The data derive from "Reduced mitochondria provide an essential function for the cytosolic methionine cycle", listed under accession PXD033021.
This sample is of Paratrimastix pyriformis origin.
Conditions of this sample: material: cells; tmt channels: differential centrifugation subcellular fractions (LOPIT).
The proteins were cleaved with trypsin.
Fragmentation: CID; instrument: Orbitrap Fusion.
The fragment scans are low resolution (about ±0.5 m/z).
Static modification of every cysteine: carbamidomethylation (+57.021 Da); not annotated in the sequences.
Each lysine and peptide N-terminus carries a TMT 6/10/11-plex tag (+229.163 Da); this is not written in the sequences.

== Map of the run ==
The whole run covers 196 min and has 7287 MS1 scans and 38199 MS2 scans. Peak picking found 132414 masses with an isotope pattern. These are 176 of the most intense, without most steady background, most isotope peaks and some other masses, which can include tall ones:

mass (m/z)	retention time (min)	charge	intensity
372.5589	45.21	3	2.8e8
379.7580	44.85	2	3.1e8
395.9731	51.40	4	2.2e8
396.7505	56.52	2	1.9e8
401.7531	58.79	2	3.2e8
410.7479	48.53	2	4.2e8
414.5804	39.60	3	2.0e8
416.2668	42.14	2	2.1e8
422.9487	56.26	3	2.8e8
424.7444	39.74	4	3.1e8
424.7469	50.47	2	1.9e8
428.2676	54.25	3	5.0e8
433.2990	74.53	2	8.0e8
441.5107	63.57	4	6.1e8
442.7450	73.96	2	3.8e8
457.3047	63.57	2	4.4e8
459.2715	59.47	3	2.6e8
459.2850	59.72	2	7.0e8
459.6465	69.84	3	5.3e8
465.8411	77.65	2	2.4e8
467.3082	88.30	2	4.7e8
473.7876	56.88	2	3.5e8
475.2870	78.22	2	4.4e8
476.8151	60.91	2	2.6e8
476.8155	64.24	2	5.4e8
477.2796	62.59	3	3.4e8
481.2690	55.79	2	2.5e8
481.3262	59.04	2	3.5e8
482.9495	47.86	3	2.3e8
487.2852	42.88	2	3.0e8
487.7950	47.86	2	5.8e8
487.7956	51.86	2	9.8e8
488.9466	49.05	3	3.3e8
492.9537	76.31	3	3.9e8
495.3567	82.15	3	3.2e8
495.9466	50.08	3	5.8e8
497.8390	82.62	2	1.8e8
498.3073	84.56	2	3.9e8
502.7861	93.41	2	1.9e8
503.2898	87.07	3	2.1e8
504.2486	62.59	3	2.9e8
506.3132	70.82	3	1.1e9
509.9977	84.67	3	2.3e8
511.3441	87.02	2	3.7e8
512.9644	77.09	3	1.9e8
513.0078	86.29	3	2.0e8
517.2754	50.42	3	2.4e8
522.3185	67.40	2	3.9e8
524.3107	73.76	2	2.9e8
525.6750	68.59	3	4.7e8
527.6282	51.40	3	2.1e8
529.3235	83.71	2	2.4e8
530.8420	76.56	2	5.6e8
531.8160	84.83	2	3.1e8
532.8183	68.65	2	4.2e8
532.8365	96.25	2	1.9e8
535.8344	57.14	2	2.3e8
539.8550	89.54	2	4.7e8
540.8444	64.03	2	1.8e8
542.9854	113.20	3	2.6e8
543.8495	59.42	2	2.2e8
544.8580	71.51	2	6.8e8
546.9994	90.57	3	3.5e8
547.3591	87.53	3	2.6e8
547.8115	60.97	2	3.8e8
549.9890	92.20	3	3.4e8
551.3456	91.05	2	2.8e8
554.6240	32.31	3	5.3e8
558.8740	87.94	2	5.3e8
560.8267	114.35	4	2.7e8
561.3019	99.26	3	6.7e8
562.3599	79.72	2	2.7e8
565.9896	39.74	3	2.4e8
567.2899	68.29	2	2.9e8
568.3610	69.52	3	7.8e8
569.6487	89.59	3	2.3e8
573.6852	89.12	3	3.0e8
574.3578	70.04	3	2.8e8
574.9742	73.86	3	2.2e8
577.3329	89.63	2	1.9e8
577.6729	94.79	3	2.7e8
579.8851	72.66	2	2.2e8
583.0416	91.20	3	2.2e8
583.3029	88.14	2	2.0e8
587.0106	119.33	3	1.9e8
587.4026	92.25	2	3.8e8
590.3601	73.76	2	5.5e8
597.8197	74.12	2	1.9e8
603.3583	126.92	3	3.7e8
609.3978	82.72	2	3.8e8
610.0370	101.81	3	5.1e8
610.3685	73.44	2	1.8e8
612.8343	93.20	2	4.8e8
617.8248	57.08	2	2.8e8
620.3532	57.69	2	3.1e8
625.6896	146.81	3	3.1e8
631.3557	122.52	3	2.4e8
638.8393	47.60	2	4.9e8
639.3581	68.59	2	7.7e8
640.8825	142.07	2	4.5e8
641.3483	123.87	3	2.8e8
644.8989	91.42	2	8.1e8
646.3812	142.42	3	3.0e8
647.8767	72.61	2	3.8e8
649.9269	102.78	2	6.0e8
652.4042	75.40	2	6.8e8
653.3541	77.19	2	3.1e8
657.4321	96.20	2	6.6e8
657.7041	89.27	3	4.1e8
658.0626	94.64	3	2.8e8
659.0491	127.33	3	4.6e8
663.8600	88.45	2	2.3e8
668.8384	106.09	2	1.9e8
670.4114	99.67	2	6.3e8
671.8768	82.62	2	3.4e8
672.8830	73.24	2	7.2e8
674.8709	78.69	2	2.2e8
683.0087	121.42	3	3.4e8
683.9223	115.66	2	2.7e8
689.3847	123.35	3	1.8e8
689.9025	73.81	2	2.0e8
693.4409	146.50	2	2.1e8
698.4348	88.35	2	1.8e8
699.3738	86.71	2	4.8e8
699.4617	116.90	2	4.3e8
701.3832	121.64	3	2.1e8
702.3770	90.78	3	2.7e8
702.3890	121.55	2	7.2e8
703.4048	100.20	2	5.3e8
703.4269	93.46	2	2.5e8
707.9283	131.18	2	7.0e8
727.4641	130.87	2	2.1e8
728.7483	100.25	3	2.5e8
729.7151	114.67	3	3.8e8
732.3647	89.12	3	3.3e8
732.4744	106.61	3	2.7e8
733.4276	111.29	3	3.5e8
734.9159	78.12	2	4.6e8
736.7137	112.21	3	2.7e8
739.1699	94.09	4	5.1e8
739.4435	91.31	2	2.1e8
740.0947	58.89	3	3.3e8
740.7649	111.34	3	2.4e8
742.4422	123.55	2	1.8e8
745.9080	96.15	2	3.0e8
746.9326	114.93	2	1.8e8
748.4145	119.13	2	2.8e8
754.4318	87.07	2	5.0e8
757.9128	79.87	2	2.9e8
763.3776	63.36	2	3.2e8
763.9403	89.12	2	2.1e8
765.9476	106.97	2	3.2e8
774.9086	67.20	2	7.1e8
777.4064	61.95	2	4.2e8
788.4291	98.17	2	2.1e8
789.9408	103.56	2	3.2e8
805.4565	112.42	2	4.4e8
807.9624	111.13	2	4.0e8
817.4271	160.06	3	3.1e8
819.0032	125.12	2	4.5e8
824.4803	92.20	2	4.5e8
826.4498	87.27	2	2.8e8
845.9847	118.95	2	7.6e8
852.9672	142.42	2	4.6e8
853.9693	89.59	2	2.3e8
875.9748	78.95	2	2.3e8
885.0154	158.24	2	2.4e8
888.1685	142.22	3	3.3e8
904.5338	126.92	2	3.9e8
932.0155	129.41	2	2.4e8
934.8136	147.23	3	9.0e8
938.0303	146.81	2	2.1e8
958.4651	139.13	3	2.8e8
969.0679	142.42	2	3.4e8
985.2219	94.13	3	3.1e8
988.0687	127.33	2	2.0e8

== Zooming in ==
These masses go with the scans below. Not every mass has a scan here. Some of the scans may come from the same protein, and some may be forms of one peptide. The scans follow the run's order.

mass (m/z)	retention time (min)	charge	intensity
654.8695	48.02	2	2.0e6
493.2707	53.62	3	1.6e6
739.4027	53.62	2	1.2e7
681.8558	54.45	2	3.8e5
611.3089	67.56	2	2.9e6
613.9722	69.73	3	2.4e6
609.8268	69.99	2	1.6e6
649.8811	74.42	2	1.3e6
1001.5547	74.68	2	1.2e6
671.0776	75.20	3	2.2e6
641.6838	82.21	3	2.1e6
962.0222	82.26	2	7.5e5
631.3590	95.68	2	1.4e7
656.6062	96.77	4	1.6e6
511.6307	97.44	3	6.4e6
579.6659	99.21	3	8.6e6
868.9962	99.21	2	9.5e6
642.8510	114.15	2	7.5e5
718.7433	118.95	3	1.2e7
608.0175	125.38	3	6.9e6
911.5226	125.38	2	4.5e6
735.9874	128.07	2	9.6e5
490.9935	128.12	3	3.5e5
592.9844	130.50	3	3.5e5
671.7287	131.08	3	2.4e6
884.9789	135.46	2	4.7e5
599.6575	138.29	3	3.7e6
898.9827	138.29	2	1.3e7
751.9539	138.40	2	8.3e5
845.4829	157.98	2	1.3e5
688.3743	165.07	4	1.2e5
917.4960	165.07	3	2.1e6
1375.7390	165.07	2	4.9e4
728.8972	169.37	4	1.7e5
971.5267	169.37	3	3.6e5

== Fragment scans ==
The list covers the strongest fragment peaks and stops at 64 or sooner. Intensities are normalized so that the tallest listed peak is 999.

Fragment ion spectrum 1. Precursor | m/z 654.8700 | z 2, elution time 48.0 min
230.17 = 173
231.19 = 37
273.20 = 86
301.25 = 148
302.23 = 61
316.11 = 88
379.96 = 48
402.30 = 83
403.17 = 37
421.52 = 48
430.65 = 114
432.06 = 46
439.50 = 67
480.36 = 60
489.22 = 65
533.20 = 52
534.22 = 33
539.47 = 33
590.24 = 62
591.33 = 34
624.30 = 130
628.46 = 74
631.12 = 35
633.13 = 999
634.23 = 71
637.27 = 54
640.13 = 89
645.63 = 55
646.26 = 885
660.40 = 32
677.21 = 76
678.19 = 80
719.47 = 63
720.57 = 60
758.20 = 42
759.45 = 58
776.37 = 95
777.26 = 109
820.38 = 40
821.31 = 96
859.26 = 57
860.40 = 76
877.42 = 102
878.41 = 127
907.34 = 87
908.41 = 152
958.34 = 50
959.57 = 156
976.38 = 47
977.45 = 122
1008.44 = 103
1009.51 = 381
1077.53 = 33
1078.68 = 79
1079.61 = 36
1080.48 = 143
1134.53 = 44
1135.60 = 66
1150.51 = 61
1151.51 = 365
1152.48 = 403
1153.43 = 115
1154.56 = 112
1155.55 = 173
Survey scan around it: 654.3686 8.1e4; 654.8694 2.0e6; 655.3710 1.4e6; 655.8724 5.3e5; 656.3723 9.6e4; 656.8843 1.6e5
Assignment: ATSTSVTVTGR - confident
Assigned peaks:
m/z 273.20: a1
m/z 301.25: b1
m/z 316.11: y3-NH3
m/z 402.30: b2
m/z 432.06: y4
m/z 489.22: b3
m/z 533.20: y5
m/z 590.24: b4
m/z 677.21: b5
m/z 719.47: y7
m/z 776.37: b6
m/z 820.38: y8
m/z 877.42: b7
m/z 907.34: y9
m/z 976.38: b8
m/z 1008.44: y10
m/z 1077.53: b9
m/z 1134.53: b10

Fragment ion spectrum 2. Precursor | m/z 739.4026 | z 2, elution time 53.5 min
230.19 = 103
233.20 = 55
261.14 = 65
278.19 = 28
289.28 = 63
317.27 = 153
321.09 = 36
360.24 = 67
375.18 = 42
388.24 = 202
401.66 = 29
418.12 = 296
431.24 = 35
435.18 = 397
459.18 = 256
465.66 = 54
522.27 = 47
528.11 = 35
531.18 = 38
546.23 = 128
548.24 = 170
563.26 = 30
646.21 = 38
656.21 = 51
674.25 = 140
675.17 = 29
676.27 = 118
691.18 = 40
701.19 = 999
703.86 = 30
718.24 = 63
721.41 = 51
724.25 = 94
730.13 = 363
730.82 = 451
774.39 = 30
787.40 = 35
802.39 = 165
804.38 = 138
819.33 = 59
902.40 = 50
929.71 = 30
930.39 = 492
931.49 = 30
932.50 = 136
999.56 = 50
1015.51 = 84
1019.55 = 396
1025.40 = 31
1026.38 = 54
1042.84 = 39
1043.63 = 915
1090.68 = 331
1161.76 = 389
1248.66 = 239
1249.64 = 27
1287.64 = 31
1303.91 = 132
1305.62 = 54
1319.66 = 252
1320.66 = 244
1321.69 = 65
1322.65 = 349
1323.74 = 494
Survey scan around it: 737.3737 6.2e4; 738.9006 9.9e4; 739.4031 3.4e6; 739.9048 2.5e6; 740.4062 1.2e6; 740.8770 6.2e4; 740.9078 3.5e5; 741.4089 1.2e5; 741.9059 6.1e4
Assignment: SAASQQQLPYR - confident
Assigned peaks:
m/z 289.28: a1
m/z 317.27: b1
m/z 321.09: y2-NH3
m/z 360.24: a2
m/z 388.24: b2
m/z 418.12: y3-NH3
m/z 431.24: a3
m/z 435.18: y3
m/z 459.18: b3
m/z 531.18: y4-NH3
m/z 546.23: b4
m/z 548.24: y4
m/z 656.21: b5-H2O
m/z 674.25: b5
m/z 675.17: b5 isotope
m/z 676.27: y5
m/z 730.82: precursor-H2O(2+)
m/z 774.39: a6
m/z 787.40: y6-NH3
m/z 802.39: b6
m/z 804.38: y6
m/z 902.40: a7
m/z 930.39: b7
m/z 931.49: b7 isotope
m/z 932.50: y7
m/z 1015.51: a8
m/z 1019.55: y8
m/z 1025.40: b8-H2O
m/z 1026.38: b8-NH3
m/z 1043.63: b8
m/z 1090.68: y9
m/z 1161.76: y10
m/z 1303.91: b10

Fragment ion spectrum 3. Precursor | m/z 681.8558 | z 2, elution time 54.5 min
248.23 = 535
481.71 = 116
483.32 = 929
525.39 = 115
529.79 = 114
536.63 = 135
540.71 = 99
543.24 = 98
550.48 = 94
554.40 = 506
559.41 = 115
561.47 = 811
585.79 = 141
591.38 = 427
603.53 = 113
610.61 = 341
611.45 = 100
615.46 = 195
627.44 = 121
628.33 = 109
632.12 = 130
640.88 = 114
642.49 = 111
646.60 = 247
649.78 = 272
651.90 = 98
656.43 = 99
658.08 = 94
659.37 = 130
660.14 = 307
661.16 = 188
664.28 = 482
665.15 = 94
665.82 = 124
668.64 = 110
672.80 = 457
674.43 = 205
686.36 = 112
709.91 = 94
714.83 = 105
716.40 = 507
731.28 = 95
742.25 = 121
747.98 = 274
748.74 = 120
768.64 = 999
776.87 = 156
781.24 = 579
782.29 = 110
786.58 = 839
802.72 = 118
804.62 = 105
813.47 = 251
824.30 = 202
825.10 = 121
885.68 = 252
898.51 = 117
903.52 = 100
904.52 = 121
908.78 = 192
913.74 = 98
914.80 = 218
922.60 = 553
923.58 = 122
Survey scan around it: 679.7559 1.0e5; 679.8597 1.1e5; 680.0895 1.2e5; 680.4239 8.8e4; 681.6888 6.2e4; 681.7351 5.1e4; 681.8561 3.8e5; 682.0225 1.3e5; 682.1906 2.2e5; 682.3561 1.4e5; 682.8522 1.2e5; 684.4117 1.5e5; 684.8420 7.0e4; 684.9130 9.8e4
Assignment: unidentified

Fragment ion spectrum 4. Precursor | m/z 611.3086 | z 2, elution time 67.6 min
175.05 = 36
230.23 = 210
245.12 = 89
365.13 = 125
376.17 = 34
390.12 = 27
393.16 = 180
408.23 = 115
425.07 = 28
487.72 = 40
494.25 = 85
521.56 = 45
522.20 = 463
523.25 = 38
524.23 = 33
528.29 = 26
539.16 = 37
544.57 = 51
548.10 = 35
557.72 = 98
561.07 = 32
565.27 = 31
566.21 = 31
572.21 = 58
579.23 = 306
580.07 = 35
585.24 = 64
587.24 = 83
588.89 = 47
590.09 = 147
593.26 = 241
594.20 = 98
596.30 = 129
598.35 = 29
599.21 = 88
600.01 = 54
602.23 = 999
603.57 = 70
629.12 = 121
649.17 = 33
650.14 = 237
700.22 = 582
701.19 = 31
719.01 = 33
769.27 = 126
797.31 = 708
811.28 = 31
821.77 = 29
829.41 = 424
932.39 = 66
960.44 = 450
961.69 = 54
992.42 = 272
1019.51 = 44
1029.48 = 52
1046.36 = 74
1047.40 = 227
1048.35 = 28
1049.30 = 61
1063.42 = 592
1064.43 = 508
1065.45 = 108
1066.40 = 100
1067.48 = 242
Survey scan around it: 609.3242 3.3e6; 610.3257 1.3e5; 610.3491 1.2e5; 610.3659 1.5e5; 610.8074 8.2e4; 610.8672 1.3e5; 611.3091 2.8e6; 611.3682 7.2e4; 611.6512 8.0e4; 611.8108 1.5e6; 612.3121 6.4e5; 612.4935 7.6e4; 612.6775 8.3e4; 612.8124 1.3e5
Assignment: YEAGFYSR - confident
Assigned peaks:
m/z 175.05: y1
m/z 245.12: y2-NH3
m/z 365.13: a1
m/z 393.16: b1
m/z 425.07: y3
m/z 494.25: a2
m/z 522.20: b2
m/z 523.25: b2 isotope
m/z 565.27: a3
m/z 572.21: y4
m/z 593.26: b3
m/z 594.20: b3 isotope
m/z 602.23: precursor-H2O(2+)
m/z 629.12: y5
m/z 650.14: b4
m/z 700.22: y6
m/z 701.19: y6 isotope
m/z 797.31: b5
m/z 811.28: y7-H2O
m/z 829.41: y7
m/z 932.39: a6
m/z 960.44: b6
m/z 1019.51: a7
m/z 1029.48: b7-H2O
m/z 1047.40: b7
m/z 1048.35: b7 isotope

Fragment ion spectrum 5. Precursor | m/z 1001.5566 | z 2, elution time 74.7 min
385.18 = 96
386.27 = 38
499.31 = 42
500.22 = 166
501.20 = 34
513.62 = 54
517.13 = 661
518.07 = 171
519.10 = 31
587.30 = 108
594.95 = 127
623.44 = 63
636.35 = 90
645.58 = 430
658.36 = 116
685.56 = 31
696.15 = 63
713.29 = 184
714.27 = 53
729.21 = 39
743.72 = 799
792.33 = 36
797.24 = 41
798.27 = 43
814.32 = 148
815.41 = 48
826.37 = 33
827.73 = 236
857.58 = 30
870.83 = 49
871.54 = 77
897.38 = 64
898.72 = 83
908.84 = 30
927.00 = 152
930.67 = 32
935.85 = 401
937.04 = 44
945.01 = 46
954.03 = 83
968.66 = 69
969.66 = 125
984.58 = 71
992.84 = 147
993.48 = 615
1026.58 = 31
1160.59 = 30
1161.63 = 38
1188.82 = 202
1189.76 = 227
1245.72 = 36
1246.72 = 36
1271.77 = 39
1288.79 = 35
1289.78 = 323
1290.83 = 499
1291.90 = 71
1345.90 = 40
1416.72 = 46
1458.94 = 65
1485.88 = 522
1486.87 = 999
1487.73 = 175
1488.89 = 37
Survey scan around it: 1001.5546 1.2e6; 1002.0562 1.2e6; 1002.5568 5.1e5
Assignment: KAPAAAGYTPVPASEN - confident
Assigned peaks:
m/z 499.31: y5-H2O
m/z 500.22: y5-NH3
m/z 501.20: y5-NH3 isotope
m/z 517.13: y5
m/z 518.07: y5 isotope
m/z 587.30: b1
m/z 594.95: b8(2+)
m/z 645.58: b9(2+)
m/z 658.36: b2
m/z 713.29: y7
m/z 714.27: y7 isotope
m/z 743.72: b11(2+)
m/z 797.24: y8-NH3
m/z 814.32: y8
m/z 815.41: y8 isotope
m/z 826.37: b4
m/z 827.73: b13(2+)
m/z 897.38: b5
m/z 935.85: b15(2+)
m/z 968.66: b6
m/z 992.84: precursor-H2O(2+)
m/z 993.48: precursor-NH3(2+)
m/z 1160.59: a8
m/z 1188.82: b8
m/z 1271.77: b9-H2O
m/z 1289.78: b9
m/z 1485.88: b11

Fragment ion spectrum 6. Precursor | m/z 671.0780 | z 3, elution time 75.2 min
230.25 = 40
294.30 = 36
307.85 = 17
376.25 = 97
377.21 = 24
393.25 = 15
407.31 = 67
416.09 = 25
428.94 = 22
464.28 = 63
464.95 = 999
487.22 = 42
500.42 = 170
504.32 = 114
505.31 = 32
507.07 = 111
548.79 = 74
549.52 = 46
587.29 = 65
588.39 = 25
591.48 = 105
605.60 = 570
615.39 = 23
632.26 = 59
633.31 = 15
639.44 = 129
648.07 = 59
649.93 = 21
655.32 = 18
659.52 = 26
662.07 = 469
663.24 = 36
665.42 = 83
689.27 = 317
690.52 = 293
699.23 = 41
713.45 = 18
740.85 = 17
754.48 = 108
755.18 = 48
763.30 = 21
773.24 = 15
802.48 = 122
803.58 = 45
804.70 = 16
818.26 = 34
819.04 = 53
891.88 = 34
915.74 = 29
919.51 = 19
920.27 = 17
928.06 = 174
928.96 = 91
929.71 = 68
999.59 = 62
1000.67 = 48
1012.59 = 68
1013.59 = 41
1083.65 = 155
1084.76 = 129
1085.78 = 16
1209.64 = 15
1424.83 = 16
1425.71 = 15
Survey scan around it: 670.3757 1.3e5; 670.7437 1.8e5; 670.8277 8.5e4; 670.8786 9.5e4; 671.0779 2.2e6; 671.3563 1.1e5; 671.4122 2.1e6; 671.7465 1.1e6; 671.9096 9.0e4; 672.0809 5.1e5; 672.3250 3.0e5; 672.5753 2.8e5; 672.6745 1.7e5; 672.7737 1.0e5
Assignment: KPEDAPLLGQQK - confident
Assigned peaks:
m/z 294.30: b1(2+)
m/z 376.25: y1
m/z 377.21: y1 isotope
m/z 407.31: b3(2+)
m/z 464.95: b4(2+)
m/z 487.22: y2-NH3
m/z 500.42: b5(2+)
m/z 504.32: y2
m/z 505.31: y2 isotope
m/z 507.07: y7(2+)
m/z 548.79: b6(2+)
m/z 587.29: b1
m/z 588.39: b1 isotope
m/z 605.60: b7(2+)
m/z 615.39: y3-NH3
m/z 632.26: y3
m/z 633.31: y3 isotope
m/z 662.07: b8(2+)
m/z 665.42: precursor-H2O(3+)
m/z 689.27: y4
m/z 754.48: b10(2+)
m/z 802.48: y5
m/z 803.58: y5 isotope
m/z 999.59: b5
m/z 1000.67: b5 isotope
m/z 1012.59: y7
m/z 1013.59: y7 isotope
m/z 1083.65: y8
m/z 1084.76: y8 isotope
m/z 1209.64: b7
m/z 1424.83: y11
m/z 1425.71: y11 isotope

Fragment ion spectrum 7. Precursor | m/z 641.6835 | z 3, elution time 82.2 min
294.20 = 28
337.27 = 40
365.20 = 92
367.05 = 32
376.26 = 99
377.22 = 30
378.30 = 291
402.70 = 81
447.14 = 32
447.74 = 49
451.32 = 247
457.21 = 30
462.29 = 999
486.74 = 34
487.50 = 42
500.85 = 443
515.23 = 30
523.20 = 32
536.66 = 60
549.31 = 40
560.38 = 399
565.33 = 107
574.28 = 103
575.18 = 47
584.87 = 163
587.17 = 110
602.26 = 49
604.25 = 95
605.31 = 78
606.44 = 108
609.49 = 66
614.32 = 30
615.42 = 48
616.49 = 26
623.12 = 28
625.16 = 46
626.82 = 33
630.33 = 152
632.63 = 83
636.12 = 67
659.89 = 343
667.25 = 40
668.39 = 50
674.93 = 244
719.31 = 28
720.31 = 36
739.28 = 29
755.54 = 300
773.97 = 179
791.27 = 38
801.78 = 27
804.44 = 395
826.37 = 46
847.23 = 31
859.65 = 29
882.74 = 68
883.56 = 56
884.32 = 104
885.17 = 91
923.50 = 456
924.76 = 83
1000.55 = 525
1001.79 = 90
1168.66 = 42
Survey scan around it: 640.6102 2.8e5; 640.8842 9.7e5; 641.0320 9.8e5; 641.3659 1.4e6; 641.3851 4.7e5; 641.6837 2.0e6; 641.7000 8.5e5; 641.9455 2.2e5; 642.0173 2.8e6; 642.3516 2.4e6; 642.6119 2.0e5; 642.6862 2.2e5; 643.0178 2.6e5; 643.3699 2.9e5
Assignment: TAYAPAPVPAPAPAPM[Oxidation]R - confident
Assigned peaks:
m/z 294.20: y5(2+)
m/z 378.30: y7(2+)
m/z 402.70: b6(2+)
m/z 451.32: b7(2+)
m/z 462.29: y9(2+)
m/z 500.85: b8(2+)
m/z 549.31: b9(2+)
m/z 560.38: y11(2+)
m/z 565.33: b3
m/z 584.87: b10(2+)
m/z 587.17: y5
m/z 659.89: b12-H2O(2+)
m/z 755.54: y7
m/z 804.44: b6
m/z 826.37: y8
m/z 923.50: y9
m/z 1000.55: b8
m/z 1168.66: b10

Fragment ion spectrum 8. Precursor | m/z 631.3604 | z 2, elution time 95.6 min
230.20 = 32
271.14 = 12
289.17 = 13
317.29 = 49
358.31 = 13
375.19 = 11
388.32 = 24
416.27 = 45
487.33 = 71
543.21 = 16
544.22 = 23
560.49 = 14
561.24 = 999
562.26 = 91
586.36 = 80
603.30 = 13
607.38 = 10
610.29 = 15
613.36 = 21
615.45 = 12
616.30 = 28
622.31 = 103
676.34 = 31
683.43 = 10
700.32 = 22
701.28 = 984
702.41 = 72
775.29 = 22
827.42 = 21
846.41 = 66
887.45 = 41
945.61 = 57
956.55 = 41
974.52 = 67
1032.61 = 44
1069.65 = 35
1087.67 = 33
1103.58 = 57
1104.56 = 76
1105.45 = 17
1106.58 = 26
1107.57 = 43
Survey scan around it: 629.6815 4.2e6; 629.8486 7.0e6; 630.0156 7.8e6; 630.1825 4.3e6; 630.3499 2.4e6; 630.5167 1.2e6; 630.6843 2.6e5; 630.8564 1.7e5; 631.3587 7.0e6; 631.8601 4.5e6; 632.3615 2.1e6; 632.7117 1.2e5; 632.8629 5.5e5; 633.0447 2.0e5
Assignment: SVAVDWSIR - confident
Assigned peaks:
m/z 289.17: a1
m/z 317.29: b1
m/z 375.19: y3
m/z 388.32: a2
m/z 416.27: b2
m/z 487.33: b3
m/z 544.22: y4-NH3
m/z 561.24: y4
m/z 562.26: y4 isotope
m/z 586.36: b4
m/z 622.31: precursor-H2O(2+)
m/z 676.34: y5
m/z 683.43: b5-H2O
m/z 701.28: b5
m/z 702.41: b5 isotope
m/z 775.29: y6
m/z 846.41: y7
m/z 887.45: b6
m/z 945.61: y8
m/z 956.55: b7-H2O
m/z 974.52: b7
m/z 1069.65: b8-H2O
m/z 1087.67: b8

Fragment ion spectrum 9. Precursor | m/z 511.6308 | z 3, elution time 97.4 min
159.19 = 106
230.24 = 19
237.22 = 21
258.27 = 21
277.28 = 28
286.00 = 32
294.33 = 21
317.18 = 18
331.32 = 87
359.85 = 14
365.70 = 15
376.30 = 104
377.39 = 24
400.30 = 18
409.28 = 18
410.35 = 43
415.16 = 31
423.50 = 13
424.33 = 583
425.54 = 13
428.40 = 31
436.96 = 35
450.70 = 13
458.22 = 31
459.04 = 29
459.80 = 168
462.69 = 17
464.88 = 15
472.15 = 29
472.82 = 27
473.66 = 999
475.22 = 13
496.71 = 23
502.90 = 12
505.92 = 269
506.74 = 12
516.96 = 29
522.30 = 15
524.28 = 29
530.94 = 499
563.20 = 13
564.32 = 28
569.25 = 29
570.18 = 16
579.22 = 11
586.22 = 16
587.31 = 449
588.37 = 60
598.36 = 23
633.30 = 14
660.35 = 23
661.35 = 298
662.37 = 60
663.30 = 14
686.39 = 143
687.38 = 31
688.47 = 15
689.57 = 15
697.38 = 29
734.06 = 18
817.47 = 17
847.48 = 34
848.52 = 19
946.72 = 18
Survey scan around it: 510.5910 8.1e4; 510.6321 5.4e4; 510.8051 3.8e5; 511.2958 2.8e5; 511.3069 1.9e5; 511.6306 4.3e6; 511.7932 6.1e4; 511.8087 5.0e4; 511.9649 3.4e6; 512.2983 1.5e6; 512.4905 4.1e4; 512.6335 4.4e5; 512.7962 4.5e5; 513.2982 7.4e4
Assignment: FFHWVNPK - confident
Assigned peaks:
m/z 159.19: W immonium
m/z 237.22: y2(2+)
m/z 294.33: y3(2+)
m/z 331.32: b3(2+)
m/z 376.30: y1
m/z 377.39: y1 isotope
m/z 424.33: b4(2+)
m/z 436.96: y5(2+)
m/z 473.66: b5(2+)
m/z 524.28: b2
m/z 530.94: b6(2+)
m/z 587.31: y3
m/z 588.37: y3 isotope
m/z 661.35: b3
m/z 662.37: b3 isotope
m/z 686.39: y4
m/z 687.38: y4 isotope
m/z 847.48: b4
m/z 848.52: b4 isotope

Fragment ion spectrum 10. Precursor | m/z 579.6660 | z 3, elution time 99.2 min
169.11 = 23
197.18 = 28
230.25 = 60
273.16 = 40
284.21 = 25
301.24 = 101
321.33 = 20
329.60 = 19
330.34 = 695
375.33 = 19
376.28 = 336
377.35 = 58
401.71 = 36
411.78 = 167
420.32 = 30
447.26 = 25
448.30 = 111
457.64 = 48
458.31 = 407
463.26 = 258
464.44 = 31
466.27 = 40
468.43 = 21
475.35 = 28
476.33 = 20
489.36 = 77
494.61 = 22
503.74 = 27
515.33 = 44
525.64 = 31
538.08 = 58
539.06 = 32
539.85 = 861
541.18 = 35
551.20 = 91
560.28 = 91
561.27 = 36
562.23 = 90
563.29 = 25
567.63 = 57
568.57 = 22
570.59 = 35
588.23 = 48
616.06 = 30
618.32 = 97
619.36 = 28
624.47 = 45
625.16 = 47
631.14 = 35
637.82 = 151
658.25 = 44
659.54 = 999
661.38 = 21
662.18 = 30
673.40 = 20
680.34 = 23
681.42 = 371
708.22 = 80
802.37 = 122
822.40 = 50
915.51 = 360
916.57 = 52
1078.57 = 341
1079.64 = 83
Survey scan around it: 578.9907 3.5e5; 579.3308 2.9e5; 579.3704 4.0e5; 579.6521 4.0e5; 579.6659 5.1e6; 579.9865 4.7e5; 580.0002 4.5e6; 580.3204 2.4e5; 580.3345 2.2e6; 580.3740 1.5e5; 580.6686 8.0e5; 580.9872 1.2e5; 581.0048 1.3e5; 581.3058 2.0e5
Assignment: DQSIEIYPVSK - confident
Assigned peaks:
m/z 330.34: y4(2+)
m/z 376.28: y1
m/z 377.35: y1 isotope
m/z 401.71: b5(2+)
m/z 411.78: y5(2+)
m/z 458.31: b6(2+)
m/z 463.26: y2
m/z 464.44: y2 isotope
m/z 468.43: y6(2+)
m/z 539.85: b7(2+)
m/z 560.28: b3
m/z 561.27: b3 isotope
m/z 562.23: y3
m/z 563.29: y3 isotope
m/z 637.82: b9(2+)
m/z 659.54: y4
m/z 673.40: b4
m/z 681.42: b10(2+)
m/z 802.37: b5
m/z 822.40: y5
m/z 915.51: b6
m/z 916.57: b6 isotope
m/z 1078.57: b7
m/z 1079.64: b7 isotope

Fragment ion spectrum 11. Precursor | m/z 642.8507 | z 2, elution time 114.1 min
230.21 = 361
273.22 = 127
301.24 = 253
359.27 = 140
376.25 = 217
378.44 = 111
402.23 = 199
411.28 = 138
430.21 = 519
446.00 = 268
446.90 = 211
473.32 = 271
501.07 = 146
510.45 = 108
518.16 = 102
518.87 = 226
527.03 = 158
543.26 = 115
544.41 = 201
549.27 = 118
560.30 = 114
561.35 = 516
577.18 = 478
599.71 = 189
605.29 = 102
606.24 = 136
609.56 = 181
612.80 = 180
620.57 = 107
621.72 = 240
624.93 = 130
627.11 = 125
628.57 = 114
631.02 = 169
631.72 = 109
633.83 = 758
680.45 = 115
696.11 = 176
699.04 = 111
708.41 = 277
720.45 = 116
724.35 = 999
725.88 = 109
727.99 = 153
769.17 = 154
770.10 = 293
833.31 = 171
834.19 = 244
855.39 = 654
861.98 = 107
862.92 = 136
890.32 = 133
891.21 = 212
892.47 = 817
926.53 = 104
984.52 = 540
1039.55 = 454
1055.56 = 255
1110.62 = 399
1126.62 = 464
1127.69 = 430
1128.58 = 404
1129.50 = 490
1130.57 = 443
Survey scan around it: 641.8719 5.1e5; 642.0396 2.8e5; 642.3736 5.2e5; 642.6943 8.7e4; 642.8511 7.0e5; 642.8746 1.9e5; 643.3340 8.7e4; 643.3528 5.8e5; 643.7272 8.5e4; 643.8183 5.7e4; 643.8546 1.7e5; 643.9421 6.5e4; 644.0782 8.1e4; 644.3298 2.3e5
Assignment: AEFFPAFAR - confident
Assigned peaks:
m/z 273.22: a1
m/z 301.24: b1
m/z 376.25: y3-NH3
m/z 402.23: a2
m/z 430.21: b2
m/z 549.27: a3
m/z 561.35: y5
m/z 633.83: precursor-H2O(2+)
m/z 708.41: y6
m/z 724.35: b4
m/z 855.39: y7
m/z 892.47: b6
m/z 984.52: y8
m/z 1039.55: b7
m/z 1110.62: b8

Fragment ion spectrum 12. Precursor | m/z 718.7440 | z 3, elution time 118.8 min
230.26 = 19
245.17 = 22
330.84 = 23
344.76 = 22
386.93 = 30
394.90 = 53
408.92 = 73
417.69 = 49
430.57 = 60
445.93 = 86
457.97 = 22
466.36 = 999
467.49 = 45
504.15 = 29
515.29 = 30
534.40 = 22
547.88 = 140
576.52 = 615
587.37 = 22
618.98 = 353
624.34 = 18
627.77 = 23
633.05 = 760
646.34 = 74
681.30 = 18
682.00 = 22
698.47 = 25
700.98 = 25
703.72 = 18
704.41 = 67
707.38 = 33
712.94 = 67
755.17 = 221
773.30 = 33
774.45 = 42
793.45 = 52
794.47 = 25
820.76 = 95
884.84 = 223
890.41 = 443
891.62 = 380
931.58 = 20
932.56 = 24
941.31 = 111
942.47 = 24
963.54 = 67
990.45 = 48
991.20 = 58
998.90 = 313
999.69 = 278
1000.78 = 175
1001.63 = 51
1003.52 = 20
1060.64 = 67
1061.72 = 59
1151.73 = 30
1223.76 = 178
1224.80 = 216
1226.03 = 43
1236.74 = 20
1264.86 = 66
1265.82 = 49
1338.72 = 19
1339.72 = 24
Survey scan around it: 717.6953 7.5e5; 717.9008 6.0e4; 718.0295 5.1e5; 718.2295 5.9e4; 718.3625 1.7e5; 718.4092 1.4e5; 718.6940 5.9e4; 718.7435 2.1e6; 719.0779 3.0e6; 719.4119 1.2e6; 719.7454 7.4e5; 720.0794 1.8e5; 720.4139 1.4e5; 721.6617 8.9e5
Assignment: KTQDYGLPFMQLVR - confident
Assigned peaks:
m/z 344.76: b2(2+)
m/z 408.92: b3(2+)
m/z 445.93: y7(2+)
m/z 466.36: b4(2+)
m/z 515.29: y4
m/z 547.88: b5(2+)
m/z 576.52: b6(2+)
m/z 587.37: b1
m/z 633.05: b7(2+)
m/z 646.34: y5
m/z 712.94: precursor-H2O(3+)
m/z 755.17: b9(2+)
m/z 793.45: y6
m/z 794.47: y6 isotope
m/z 820.76: b10(2+)
m/z 884.84: b11(2+)
m/z 890.41: y7
m/z 931.58: b4
m/z 941.31: b12(2+)
m/z 1003.52: y8
m/z 1060.64: y9
m/z 1151.73: b6
m/z 1223.76: y10
m/z 1264.86: b7
m/z 1265.82: b7 isotope
m/z 1338.72: y11

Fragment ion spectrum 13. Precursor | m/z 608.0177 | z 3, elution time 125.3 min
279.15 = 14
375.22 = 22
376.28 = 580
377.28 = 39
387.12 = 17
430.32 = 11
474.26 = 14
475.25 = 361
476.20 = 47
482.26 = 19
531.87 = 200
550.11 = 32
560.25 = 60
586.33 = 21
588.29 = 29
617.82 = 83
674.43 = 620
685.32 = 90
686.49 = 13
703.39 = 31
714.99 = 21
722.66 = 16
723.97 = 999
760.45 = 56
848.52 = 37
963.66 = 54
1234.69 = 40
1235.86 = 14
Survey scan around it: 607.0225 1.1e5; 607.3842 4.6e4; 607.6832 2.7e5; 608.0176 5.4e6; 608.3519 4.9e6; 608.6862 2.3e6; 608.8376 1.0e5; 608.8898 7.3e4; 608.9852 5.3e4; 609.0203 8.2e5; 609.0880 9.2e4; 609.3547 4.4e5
Assignment: DVAAVYDVGDLVK - confident
Assigned peaks:
m/z 376.28: y1
m/z 377.28: y1 isotope
m/z 475.25: y2
m/z 476.20: y2 isotope
m/z 531.87: b8(2+)
m/z 586.33: b4
m/z 588.29: y3
m/z 617.82: b10(2+)
m/z 674.43: b11(2+)
m/z 685.32: b5
m/z 686.49: b5 isotope
m/z 703.39: y4
m/z 714.99: b12-H2O(2+)
m/z 723.97: b12(2+)
m/z 760.45: y5
m/z 848.52: b6
m/z 963.66: b7
m/z 1234.69: b10
m/z 1235.86: b10 isotope

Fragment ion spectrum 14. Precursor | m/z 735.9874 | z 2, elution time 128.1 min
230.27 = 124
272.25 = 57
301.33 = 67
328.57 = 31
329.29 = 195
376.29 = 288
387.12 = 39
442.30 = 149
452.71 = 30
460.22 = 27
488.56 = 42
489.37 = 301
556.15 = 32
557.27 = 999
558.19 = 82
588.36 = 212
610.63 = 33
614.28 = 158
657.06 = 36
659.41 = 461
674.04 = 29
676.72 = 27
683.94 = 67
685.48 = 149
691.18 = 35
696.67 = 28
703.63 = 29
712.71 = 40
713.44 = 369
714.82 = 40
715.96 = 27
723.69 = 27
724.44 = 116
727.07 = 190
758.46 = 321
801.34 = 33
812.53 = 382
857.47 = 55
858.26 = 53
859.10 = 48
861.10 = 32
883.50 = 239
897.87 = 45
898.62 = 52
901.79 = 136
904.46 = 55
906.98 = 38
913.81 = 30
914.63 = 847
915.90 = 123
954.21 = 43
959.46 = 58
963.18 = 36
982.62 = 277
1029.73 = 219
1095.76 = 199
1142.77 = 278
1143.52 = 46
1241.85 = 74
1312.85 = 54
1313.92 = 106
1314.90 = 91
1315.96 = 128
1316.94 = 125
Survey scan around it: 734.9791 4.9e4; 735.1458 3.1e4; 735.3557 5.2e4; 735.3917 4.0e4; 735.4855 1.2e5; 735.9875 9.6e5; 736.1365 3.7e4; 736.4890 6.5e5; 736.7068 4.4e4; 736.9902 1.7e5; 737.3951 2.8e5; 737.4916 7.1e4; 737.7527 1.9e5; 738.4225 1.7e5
Assignment: VLDGVVAVIK - confident
Assigned peaks:
m/z 301.33: a1
m/z 329.29: b1
m/z 376.29: y1
m/z 442.30: b2
m/z 489.37: y2
m/z 557.27: b3
m/z 558.19: b3 isotope
m/z 588.36: y3
m/z 614.28: b4
m/z 659.41: y4
m/z 685.48: a5
m/z 713.44: b5
m/z 727.07: precursor-H2O(2+)
m/z 758.46: y5
m/z 812.53: b6
m/z 857.47: y6
m/z 883.50: b7
m/z 914.63: y7
m/z 982.62: b8
m/z 1029.73: y8
m/z 1095.76: b9
m/z 1142.77: y9

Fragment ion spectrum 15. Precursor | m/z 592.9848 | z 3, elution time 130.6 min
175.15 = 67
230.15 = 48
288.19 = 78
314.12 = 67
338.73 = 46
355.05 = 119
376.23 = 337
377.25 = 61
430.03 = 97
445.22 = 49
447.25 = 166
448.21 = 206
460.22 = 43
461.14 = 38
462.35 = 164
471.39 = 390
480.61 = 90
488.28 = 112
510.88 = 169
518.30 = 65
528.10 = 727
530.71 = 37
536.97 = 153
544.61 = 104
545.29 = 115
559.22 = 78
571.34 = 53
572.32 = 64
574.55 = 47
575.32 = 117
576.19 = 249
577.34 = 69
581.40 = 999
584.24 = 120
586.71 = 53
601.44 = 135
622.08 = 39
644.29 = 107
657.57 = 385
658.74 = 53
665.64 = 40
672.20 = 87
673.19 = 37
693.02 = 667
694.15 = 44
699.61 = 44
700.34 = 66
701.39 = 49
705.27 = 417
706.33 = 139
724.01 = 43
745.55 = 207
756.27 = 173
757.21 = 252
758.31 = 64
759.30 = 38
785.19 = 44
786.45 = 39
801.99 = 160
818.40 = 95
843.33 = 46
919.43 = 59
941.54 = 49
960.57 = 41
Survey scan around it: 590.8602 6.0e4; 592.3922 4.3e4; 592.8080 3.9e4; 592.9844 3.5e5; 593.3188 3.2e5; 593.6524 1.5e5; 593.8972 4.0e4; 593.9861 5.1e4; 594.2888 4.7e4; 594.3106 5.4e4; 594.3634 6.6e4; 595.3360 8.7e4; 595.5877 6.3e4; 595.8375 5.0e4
Assignment: VDEAITTLEQCIR - confident
Assigned peaks:
m/z 175.15: y1
m/z 288.19: y2
m/z 448.21: y3
m/z 460.22: y7(2+)
m/z 471.39: b7-H2O(2+)
m/z 480.61: b7(2+)
m/z 510.88: y8(2+)
m/z 528.10: b8-H2O(2+)
m/z 536.97: b8(2+)
m/z 545.29: a3
m/z 559.22: y4-NH3
m/z 576.19: y4
m/z 577.34: y4 isotope
m/z 601.44: b9(2+)
m/z 644.29: b4
m/z 705.27: y5
m/z 706.33: y5 isotope
m/z 745.55: b11(2+)
m/z 801.99: b12(2+)
m/z 818.40: y6
m/z 919.43: y7

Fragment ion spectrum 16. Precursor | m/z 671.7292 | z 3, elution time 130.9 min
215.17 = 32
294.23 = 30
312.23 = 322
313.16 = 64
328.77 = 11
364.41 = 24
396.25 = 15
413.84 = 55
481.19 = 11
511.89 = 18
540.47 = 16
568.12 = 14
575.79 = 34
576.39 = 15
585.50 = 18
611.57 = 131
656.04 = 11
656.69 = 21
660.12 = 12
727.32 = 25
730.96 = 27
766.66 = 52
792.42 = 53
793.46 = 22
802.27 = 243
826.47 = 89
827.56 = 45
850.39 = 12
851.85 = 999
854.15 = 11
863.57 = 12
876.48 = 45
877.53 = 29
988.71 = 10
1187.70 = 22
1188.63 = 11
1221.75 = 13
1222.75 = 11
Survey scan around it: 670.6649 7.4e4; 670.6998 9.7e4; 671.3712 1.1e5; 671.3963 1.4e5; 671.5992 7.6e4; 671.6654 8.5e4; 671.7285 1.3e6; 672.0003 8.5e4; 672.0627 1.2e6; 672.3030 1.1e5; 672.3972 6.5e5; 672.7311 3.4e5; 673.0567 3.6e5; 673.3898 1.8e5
Assignment: AAAAAAAVPVGAAPAAAAVPPV - fairly confident
Assigned peaks:
m/z 215.17: y2
m/z 294.23: y3-H2O
m/z 312.23: y3
m/z 364.41: b7(2+)
m/z 413.84: b8(2+)
m/z 575.79: b12(2+)
m/z 611.57: b13(2+)
m/z 727.32: b7
m/z 730.96: b16(2+)
m/z 766.66: b17(2+)
m/z 792.42: y9
m/z 793.46: y9 isotope
m/z 802.27: b18(2+)
m/z 826.47: b8
m/z 827.56: b8 isotope
m/z 851.85: b19(2+)
m/z 1187.70: y14
m/z 1188.63: y14 isotope
m/z 1221.75: b13
m/z 1222.75: b13 isotope

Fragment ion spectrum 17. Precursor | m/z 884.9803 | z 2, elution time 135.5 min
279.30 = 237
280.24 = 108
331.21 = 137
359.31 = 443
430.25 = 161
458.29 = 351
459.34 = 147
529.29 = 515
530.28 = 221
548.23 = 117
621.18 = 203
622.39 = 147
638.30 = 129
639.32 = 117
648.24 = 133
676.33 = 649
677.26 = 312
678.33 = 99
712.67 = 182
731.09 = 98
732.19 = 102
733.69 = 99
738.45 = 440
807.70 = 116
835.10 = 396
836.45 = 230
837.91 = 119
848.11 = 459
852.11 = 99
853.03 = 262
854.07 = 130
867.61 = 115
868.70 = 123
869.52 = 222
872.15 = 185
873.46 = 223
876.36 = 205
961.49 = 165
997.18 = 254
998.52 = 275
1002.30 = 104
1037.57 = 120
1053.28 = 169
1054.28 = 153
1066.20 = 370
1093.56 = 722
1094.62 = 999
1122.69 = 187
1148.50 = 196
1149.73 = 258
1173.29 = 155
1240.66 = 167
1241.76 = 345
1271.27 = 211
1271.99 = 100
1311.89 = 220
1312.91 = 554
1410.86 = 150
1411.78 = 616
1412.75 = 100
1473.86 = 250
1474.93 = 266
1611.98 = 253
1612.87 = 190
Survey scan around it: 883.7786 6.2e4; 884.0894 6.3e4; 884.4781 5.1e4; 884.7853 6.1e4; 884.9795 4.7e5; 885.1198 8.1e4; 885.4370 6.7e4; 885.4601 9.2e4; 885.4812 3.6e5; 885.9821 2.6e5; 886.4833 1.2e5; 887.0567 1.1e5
Assignment: EVAFPVFEYVPSR - confident
Assigned peaks:
m/z 331.21: a1
m/z 359.31: y3 or b1
m/z 430.25: a2
m/z 458.29: y4 or b2
m/z 529.29: b3
m/z 530.28: b3 isotope
m/z 676.33: b4
m/z 677.26: b4 isotope
m/z 1093.56: y9
m/z 1148.50: b8
m/z 1240.66: y10
m/z 1410.86: b10 or y12

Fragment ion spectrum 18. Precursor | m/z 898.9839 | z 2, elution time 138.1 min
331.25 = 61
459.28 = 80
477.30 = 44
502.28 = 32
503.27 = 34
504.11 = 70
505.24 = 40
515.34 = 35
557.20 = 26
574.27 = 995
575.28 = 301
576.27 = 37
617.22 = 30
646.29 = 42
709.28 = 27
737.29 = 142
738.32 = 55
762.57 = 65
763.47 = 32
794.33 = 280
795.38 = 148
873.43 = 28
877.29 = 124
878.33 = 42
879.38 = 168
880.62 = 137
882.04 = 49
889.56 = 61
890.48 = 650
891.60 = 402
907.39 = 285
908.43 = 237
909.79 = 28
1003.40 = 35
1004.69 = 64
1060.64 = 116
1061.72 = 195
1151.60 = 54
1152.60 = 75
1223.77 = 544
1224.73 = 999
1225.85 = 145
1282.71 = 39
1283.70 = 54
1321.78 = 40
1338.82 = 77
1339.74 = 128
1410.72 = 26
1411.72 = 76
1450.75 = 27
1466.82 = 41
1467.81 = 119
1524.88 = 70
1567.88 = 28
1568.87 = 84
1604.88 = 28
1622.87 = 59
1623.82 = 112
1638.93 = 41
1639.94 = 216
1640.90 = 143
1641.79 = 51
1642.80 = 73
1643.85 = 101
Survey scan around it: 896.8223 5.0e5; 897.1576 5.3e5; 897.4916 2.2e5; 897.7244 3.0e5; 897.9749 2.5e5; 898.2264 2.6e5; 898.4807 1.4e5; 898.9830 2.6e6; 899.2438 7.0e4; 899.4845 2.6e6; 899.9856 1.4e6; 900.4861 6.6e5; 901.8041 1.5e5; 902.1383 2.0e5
Relative to scan 12, the neutral mass is about 357.26 Da lighter. Shared peaks include that scan's y4, y5, y7, y9, y10 and y11. Shifted by that mass: that scan's b4 to 574.27 (b3 here), b6 to 794.33 (b5 here), b7 to 907.39 (b6 here).
Assignment: TQDYGLPFMQLVR - confident
Assigned peaks:
m/z 331.25: b1
m/z 459.28: b2
m/z 502.28: y8(2+)
m/z 515.34: y4
m/z 557.20: b3-NH3
m/z 574.27: b3
m/z 575.28: b3 isotope
m/z 646.29: y5
m/z 709.28: a4
m/z 737.29: b4
m/z 738.32: b4 isotope
m/z 794.33: b5
m/z 795.38: b5 isotope
m/z 873.43: y7-NH3
m/z 879.38: a6
m/z 889.56: b6-H2O
m/z 890.48: y7
m/z 891.60: y7 isotope
m/z 907.39: b6
m/z 1004.69: b7
m/z 1060.64: y9
m/z 1151.60: b8
m/z 1223.77: y10
m/z 1282.71: b9
m/z 1321.78: y11-NH3
m/z 1338.82: y11
m/z 1410.72: b10
m/z 1466.82: y12
m/z 1604.88: b12-H2O
m/z 1622.87: b12

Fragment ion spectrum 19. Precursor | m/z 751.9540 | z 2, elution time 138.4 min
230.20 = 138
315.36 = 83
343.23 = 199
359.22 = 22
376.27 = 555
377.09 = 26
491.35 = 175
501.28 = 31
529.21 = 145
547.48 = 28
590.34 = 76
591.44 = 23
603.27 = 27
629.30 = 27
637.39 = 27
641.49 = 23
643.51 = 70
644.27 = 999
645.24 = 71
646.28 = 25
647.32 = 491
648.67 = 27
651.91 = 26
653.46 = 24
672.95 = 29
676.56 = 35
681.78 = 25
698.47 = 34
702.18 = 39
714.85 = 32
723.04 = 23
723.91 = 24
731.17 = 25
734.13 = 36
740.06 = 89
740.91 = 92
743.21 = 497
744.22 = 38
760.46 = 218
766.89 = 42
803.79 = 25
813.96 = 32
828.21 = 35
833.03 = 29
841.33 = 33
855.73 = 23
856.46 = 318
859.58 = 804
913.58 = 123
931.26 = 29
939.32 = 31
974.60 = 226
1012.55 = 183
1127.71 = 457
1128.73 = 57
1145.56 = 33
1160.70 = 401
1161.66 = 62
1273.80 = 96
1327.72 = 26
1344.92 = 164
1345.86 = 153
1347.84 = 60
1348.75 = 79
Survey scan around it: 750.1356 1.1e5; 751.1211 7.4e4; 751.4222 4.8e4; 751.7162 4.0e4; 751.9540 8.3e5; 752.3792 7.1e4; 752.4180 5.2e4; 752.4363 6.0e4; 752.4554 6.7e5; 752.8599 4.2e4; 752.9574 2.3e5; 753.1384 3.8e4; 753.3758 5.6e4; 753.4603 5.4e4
Assignment: IWDVLGVDK - confident
Assigned peaks:
m/z 315.36: a1 or y4-H2O(2+)
m/z 343.23: b1
m/z 359.22: y1-NH3
m/z 376.27: y1
m/z 377.09: y1 isotope
m/z 491.35: y2
m/z 501.28: a2
m/z 529.21: b2
m/z 590.34: y3
m/z 591.44: y3 isotope
m/z 629.30: y4-H2O
m/z 644.27: b3
m/z 645.24: b3 isotope
m/z 647.32: y4
m/z 743.21: precursor-H2O(2+)
m/z 760.46: y5
m/z 856.46: b5
m/z 859.58: y6
m/z 913.58: b6
m/z 974.60: y7
m/z 1012.55: b7
m/z 1127.71: b8
m/z 1128.73: b8 isotope
m/z 1160.70: y8
m/z 1161.66: y8 isotope

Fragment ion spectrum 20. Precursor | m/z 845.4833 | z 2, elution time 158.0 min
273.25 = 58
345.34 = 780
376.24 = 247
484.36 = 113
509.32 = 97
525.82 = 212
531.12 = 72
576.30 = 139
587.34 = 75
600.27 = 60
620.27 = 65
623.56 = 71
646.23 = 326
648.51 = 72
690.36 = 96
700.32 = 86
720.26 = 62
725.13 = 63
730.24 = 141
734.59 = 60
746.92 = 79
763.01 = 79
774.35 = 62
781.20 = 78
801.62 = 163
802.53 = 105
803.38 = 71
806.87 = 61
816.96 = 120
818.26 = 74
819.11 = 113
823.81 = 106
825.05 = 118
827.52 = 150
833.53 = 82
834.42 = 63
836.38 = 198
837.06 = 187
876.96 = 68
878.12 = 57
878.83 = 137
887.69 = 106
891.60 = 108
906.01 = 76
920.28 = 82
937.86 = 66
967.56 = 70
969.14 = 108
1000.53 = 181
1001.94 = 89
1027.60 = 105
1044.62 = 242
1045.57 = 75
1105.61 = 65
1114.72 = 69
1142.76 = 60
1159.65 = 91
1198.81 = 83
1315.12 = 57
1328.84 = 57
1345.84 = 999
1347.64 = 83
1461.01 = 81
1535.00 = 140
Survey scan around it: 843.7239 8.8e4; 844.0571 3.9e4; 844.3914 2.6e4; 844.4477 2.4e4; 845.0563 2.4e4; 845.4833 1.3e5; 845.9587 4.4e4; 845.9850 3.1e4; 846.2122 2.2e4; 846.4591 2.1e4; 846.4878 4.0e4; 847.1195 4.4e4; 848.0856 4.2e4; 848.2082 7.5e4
Assignment: N[Deamidated]WDQLLNSLK - confident
Assigned peaks:
m/z 345.34: b1
m/z 376.24: y1
m/z 531.12: b2
m/z 576.30: y3
m/z 646.23: b3
m/z 690.36: y4
m/z 774.35: b4
m/z 836.38: precursor-H2O(2+)
m/z 1000.53: b6
m/z 1027.60: y7-NH3
m/z 1044.62: y7
m/z 1045.57: y7 isotope
m/z 1114.72: b7
m/z 1142.76: y8-NH3
m/z 1159.65: y8
m/z 1328.84: y9-NH3
m/z 1345.84: y9

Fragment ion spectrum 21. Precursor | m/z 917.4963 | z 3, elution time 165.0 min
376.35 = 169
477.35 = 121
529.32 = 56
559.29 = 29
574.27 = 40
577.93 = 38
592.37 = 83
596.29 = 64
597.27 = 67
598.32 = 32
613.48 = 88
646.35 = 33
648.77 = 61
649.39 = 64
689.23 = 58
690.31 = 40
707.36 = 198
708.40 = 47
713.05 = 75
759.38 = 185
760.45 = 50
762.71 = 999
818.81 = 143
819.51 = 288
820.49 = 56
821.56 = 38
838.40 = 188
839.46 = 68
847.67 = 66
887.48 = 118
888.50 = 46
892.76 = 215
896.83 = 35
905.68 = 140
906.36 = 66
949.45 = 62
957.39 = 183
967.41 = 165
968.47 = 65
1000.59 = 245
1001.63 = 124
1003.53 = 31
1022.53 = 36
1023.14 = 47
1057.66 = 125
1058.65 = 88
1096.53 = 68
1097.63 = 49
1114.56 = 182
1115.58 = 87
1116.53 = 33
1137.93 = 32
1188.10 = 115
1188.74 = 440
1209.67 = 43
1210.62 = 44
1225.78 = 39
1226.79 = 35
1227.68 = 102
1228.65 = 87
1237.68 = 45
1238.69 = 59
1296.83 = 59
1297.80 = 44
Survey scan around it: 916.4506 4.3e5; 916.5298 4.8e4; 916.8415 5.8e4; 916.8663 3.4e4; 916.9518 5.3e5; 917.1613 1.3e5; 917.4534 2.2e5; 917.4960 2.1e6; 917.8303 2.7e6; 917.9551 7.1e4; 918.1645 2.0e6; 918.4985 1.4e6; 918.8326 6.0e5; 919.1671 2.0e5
Assignment: DITSIQLGPAAQVLFEMDDTK - confident
Assigned peaks:
m/z 376.35: y1
m/z 477.35: y2
m/z 559.29: b3
m/z 574.27: y3-H2O
m/z 592.37: y3
m/z 613.48: b10(2+)
m/z 646.35: b4
m/z 707.36: y4
m/z 708.40: y4 isotope
m/z 713.05: b12(2+)
m/z 759.38: b5
m/z 760.45: b5 isotope
m/z 762.71: b13(2+)
m/z 818.81: b14(2+)
m/z 838.40: y5
m/z 839.46: y5 isotope
m/z 847.67: y13(2+)
m/z 887.48: b6
m/z 888.50: b6 isotope
m/z 892.76: b15(2+)
m/z 949.45: y6-H2O
m/z 957.39: b16(2+)
m/z 967.41: y6
m/z 968.47: y6 isotope
m/z 1000.59: b7
m/z 1001.63: b7 isotope
m/z 1022.53: b17(2+)
m/z 1057.66: b8
m/z 1058.65: b8 isotope
m/z 1114.56: y7
m/z 1115.58: y7 isotope
m/z 1188.10: b20(2+)
m/z 1209.67: y8-H2O
m/z 1210.62: y8-NH3
m/z 1225.78: b10
m/z 1226.79: b10 isotope
m/z 1227.68: y8
m/z 1228.65: y8 isotope
m/z 1296.83: b11
m/z 1297.80: b11 isotope

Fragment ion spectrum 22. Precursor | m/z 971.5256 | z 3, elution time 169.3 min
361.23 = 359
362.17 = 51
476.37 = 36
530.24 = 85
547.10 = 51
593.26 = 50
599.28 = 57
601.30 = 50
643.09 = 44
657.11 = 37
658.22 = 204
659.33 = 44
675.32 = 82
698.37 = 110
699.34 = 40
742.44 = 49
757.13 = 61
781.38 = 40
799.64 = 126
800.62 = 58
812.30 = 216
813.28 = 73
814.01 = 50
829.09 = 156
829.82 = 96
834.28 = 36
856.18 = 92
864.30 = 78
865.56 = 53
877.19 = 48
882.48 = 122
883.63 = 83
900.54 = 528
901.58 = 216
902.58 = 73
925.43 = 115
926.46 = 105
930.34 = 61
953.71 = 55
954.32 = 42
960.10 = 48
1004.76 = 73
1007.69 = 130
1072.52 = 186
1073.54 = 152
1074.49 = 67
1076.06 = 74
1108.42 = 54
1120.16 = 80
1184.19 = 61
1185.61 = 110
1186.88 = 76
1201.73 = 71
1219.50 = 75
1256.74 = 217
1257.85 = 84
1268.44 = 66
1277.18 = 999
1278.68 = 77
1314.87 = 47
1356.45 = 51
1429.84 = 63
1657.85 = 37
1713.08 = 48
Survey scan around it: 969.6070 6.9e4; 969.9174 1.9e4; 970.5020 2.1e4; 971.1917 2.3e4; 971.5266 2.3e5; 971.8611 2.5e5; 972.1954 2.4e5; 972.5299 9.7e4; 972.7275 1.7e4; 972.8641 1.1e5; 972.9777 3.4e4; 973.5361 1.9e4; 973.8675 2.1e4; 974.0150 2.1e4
Assignment: ALANVTTPGFLDQVALFIHQADWR - confident
Assigned peaks:
m/z 361.23: y2
m/z 362.17: y2 isotope
m/z 476.37: y3
m/z 530.24: y4-NH3
m/z 593.26: y9(2+)
m/z 599.28: b4
m/z 658.22: y5-NH3 or b11(2+)
m/z 675.32: y5
m/z 698.37: b5
m/z 699.34: b5 isotope
m/z 742.44: y12(2+)
m/z 781.38: b6-H2O
m/z 799.64: b6 or y13(2+)
m/z 812.30: y6
m/z 813.28: y6 isotope
m/z 829.09: b14(2+)
m/z 882.48: b7-H2O
m/z 883.63: b7-H2O isotope
m/z 900.54: b7
m/z 901.58: b7 isotope
m/z 925.43: y7
m/z 1072.52: y8
m/z 1073.54: y8 isotope
m/z 1185.61: y9
m/z 1201.73: b10
m/z 1256.74: y10
m/z 1257.85: y10 isotope
m/z 1277.18: b22(2+)
m/z 1314.87: b11
m/z 1429.84: b12

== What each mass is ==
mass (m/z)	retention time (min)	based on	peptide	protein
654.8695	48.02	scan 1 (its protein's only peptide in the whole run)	ATSTSVTVTGR	IPT/TIG domain protein (A0ABQ8UD88) (rests on one peptide)
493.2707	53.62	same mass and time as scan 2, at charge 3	SAASQQQLPYR	PH domain-containing protein (A0ABQ8UIS6)
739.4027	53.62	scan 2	SAASQQQLPYR	PH domain-containing protein (A0ABQ8UIS6)
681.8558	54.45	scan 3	no label	-
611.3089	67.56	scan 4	YEAGFYSR	GPI transamidase component PIG-T (A0ABQ8UN67)
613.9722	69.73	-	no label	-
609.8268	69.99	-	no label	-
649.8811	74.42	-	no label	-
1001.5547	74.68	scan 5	KAPAAAGYTPVPASEN	MFS transporter (A0ABQ8UI42)
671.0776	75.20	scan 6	KPEDAPLLGQQK	protein-serine/threonine phosphatase (A0ABQ8UDQ0)
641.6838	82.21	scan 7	TAYAPAPVPAPAPAPM[Oxidation]R	PH domain-containing protein (A0ABQ8UIS6)
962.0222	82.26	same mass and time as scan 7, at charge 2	TAYAPAPVPAPAPAPM[Oxidation]R	PH domain-containing protein (A0ABQ8UIS6)
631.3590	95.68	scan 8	SVAVDWSIR	MFS transporter (A0ABQ8UI42)
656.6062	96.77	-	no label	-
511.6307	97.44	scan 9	FFHWVNPK	PH domain-containing protein (A0ABQ8UIS6)
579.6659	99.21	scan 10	DQSIEIYPVSK	PH domain-containing protein (A0ABQ8UIS6)
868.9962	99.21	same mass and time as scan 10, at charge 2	DQSIEIYPVSK	PH domain-containing protein (A0ABQ8UIS6)
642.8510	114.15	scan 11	AEFFPAFAR	protein-serine/threonine phosphatase (A0ABQ8UDQ0)
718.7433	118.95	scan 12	KTQDYGLPFMQLVR	MFS transporter (A0ABQ8UI42)
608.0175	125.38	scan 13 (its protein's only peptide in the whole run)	DVAAVYDVGDLVK	S1 motif domain-containing protein (A0ABQ8UCD2) (rests on one peptide)
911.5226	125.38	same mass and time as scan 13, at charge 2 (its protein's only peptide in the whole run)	DVAAVYDVGDLVK	S1 motif domain-containing protein (A0ABQ8UCD2) (rests on one peptide)
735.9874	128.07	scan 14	VLDGVVAVIK	protein-serine/threonine phosphatase (A0ABQ8UDQ0)
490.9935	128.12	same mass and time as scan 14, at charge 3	VLDGVVAVIK	protein-serine/threonine phosphatase (A0ABQ8UDQ0)
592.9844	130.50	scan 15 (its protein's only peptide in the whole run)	VDEAITTLEQCIR	Trafficking protein particle complex subunit 12 (A0ABQ8UAS7) (rests on one peptide)
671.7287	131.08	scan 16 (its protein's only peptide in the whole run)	AAAAAAAVPVGAAPAAAAVPPV	Major facilitator superfamily (A0ABQ8UFV2) (rests on one peptide)
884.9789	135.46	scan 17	EVAFPVFEYVPSR	GPI transamidase component PIG-T (A0ABQ8UN67)
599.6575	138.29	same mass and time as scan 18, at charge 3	TQDYGLPFMQLVR	MFS transporter (A0ABQ8UI42)
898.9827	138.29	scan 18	TQDYGLPFMQLVR	MFS transporter (A0ABQ8UI42)
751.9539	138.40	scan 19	IWDVLGVDK	MFS transporter (A0ABQ8UI42)
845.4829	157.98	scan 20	N[Deamidated]WDQLLNSLK	COP9 signalosome complex subunit 3 (A0ABQ8ULM5)
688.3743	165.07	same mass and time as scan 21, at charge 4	DITSIQLGPAAQVLFEMDDTK	PH domain-containing protein (A0ABQ8UIS6)
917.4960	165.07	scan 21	DITSIQLGPAAQVLFEMDDTK	PH domain-containing protein (A0ABQ8UIS6)
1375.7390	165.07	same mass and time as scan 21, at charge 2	DITSIQLGPAAQVLFEMDDTK	PH domain-containing protein (A0ABQ8UIS6)
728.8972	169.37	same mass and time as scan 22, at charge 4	ALANVTTPGFLDQVALFIHQADWR	COP9 signalosome complex subunit 3 (A0ABQ8ULM5)
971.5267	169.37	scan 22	ALANVTTPGFLDQVALFIHQADWR	COP9 signalosome complex subunit 3 (A0ABQ8ULM5)

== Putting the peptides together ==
- Scans 2, 7, 9, 10 and 21: 5 peptides of PH domain-containing protein (PAPYR_4931, A0ABQ8UIS6). These scans cover residues 49-56, 72-92, 110-120, 224-234 and 314-330 of its 525 residues.
- Scans 4 and 17: 2 peptides of GPI transamidase component PIG-T (PAPYR_3965, A0ABQ8UN67). These scans cover residues 327-334 and 425-437 of its 602 residues.
- Scans 5, 8, 12, 18 and 19: 5 peptides of MFS transporter (PAPYR_7197, A0ABQ8UI42). These scans cover residues 24-32, 91-99, 300-313 and 515-530 of its 547 residues.
- Scans 6, 11 and 14: 3 peptides of protein-serine/threonine phosphatase (PAPYR_7188, A0ABQ8UDQ0). These scans cover residues 46-55, 757-765 and 770-781 of its 862 residues.
- Scans 20 and 22: 2 peptides of COP9 signalosome complex subunit 3 (PAPYR_5380, A0ABQ8ULM5). These scans cover residues 17-26 and 63-86 of its 411 residues.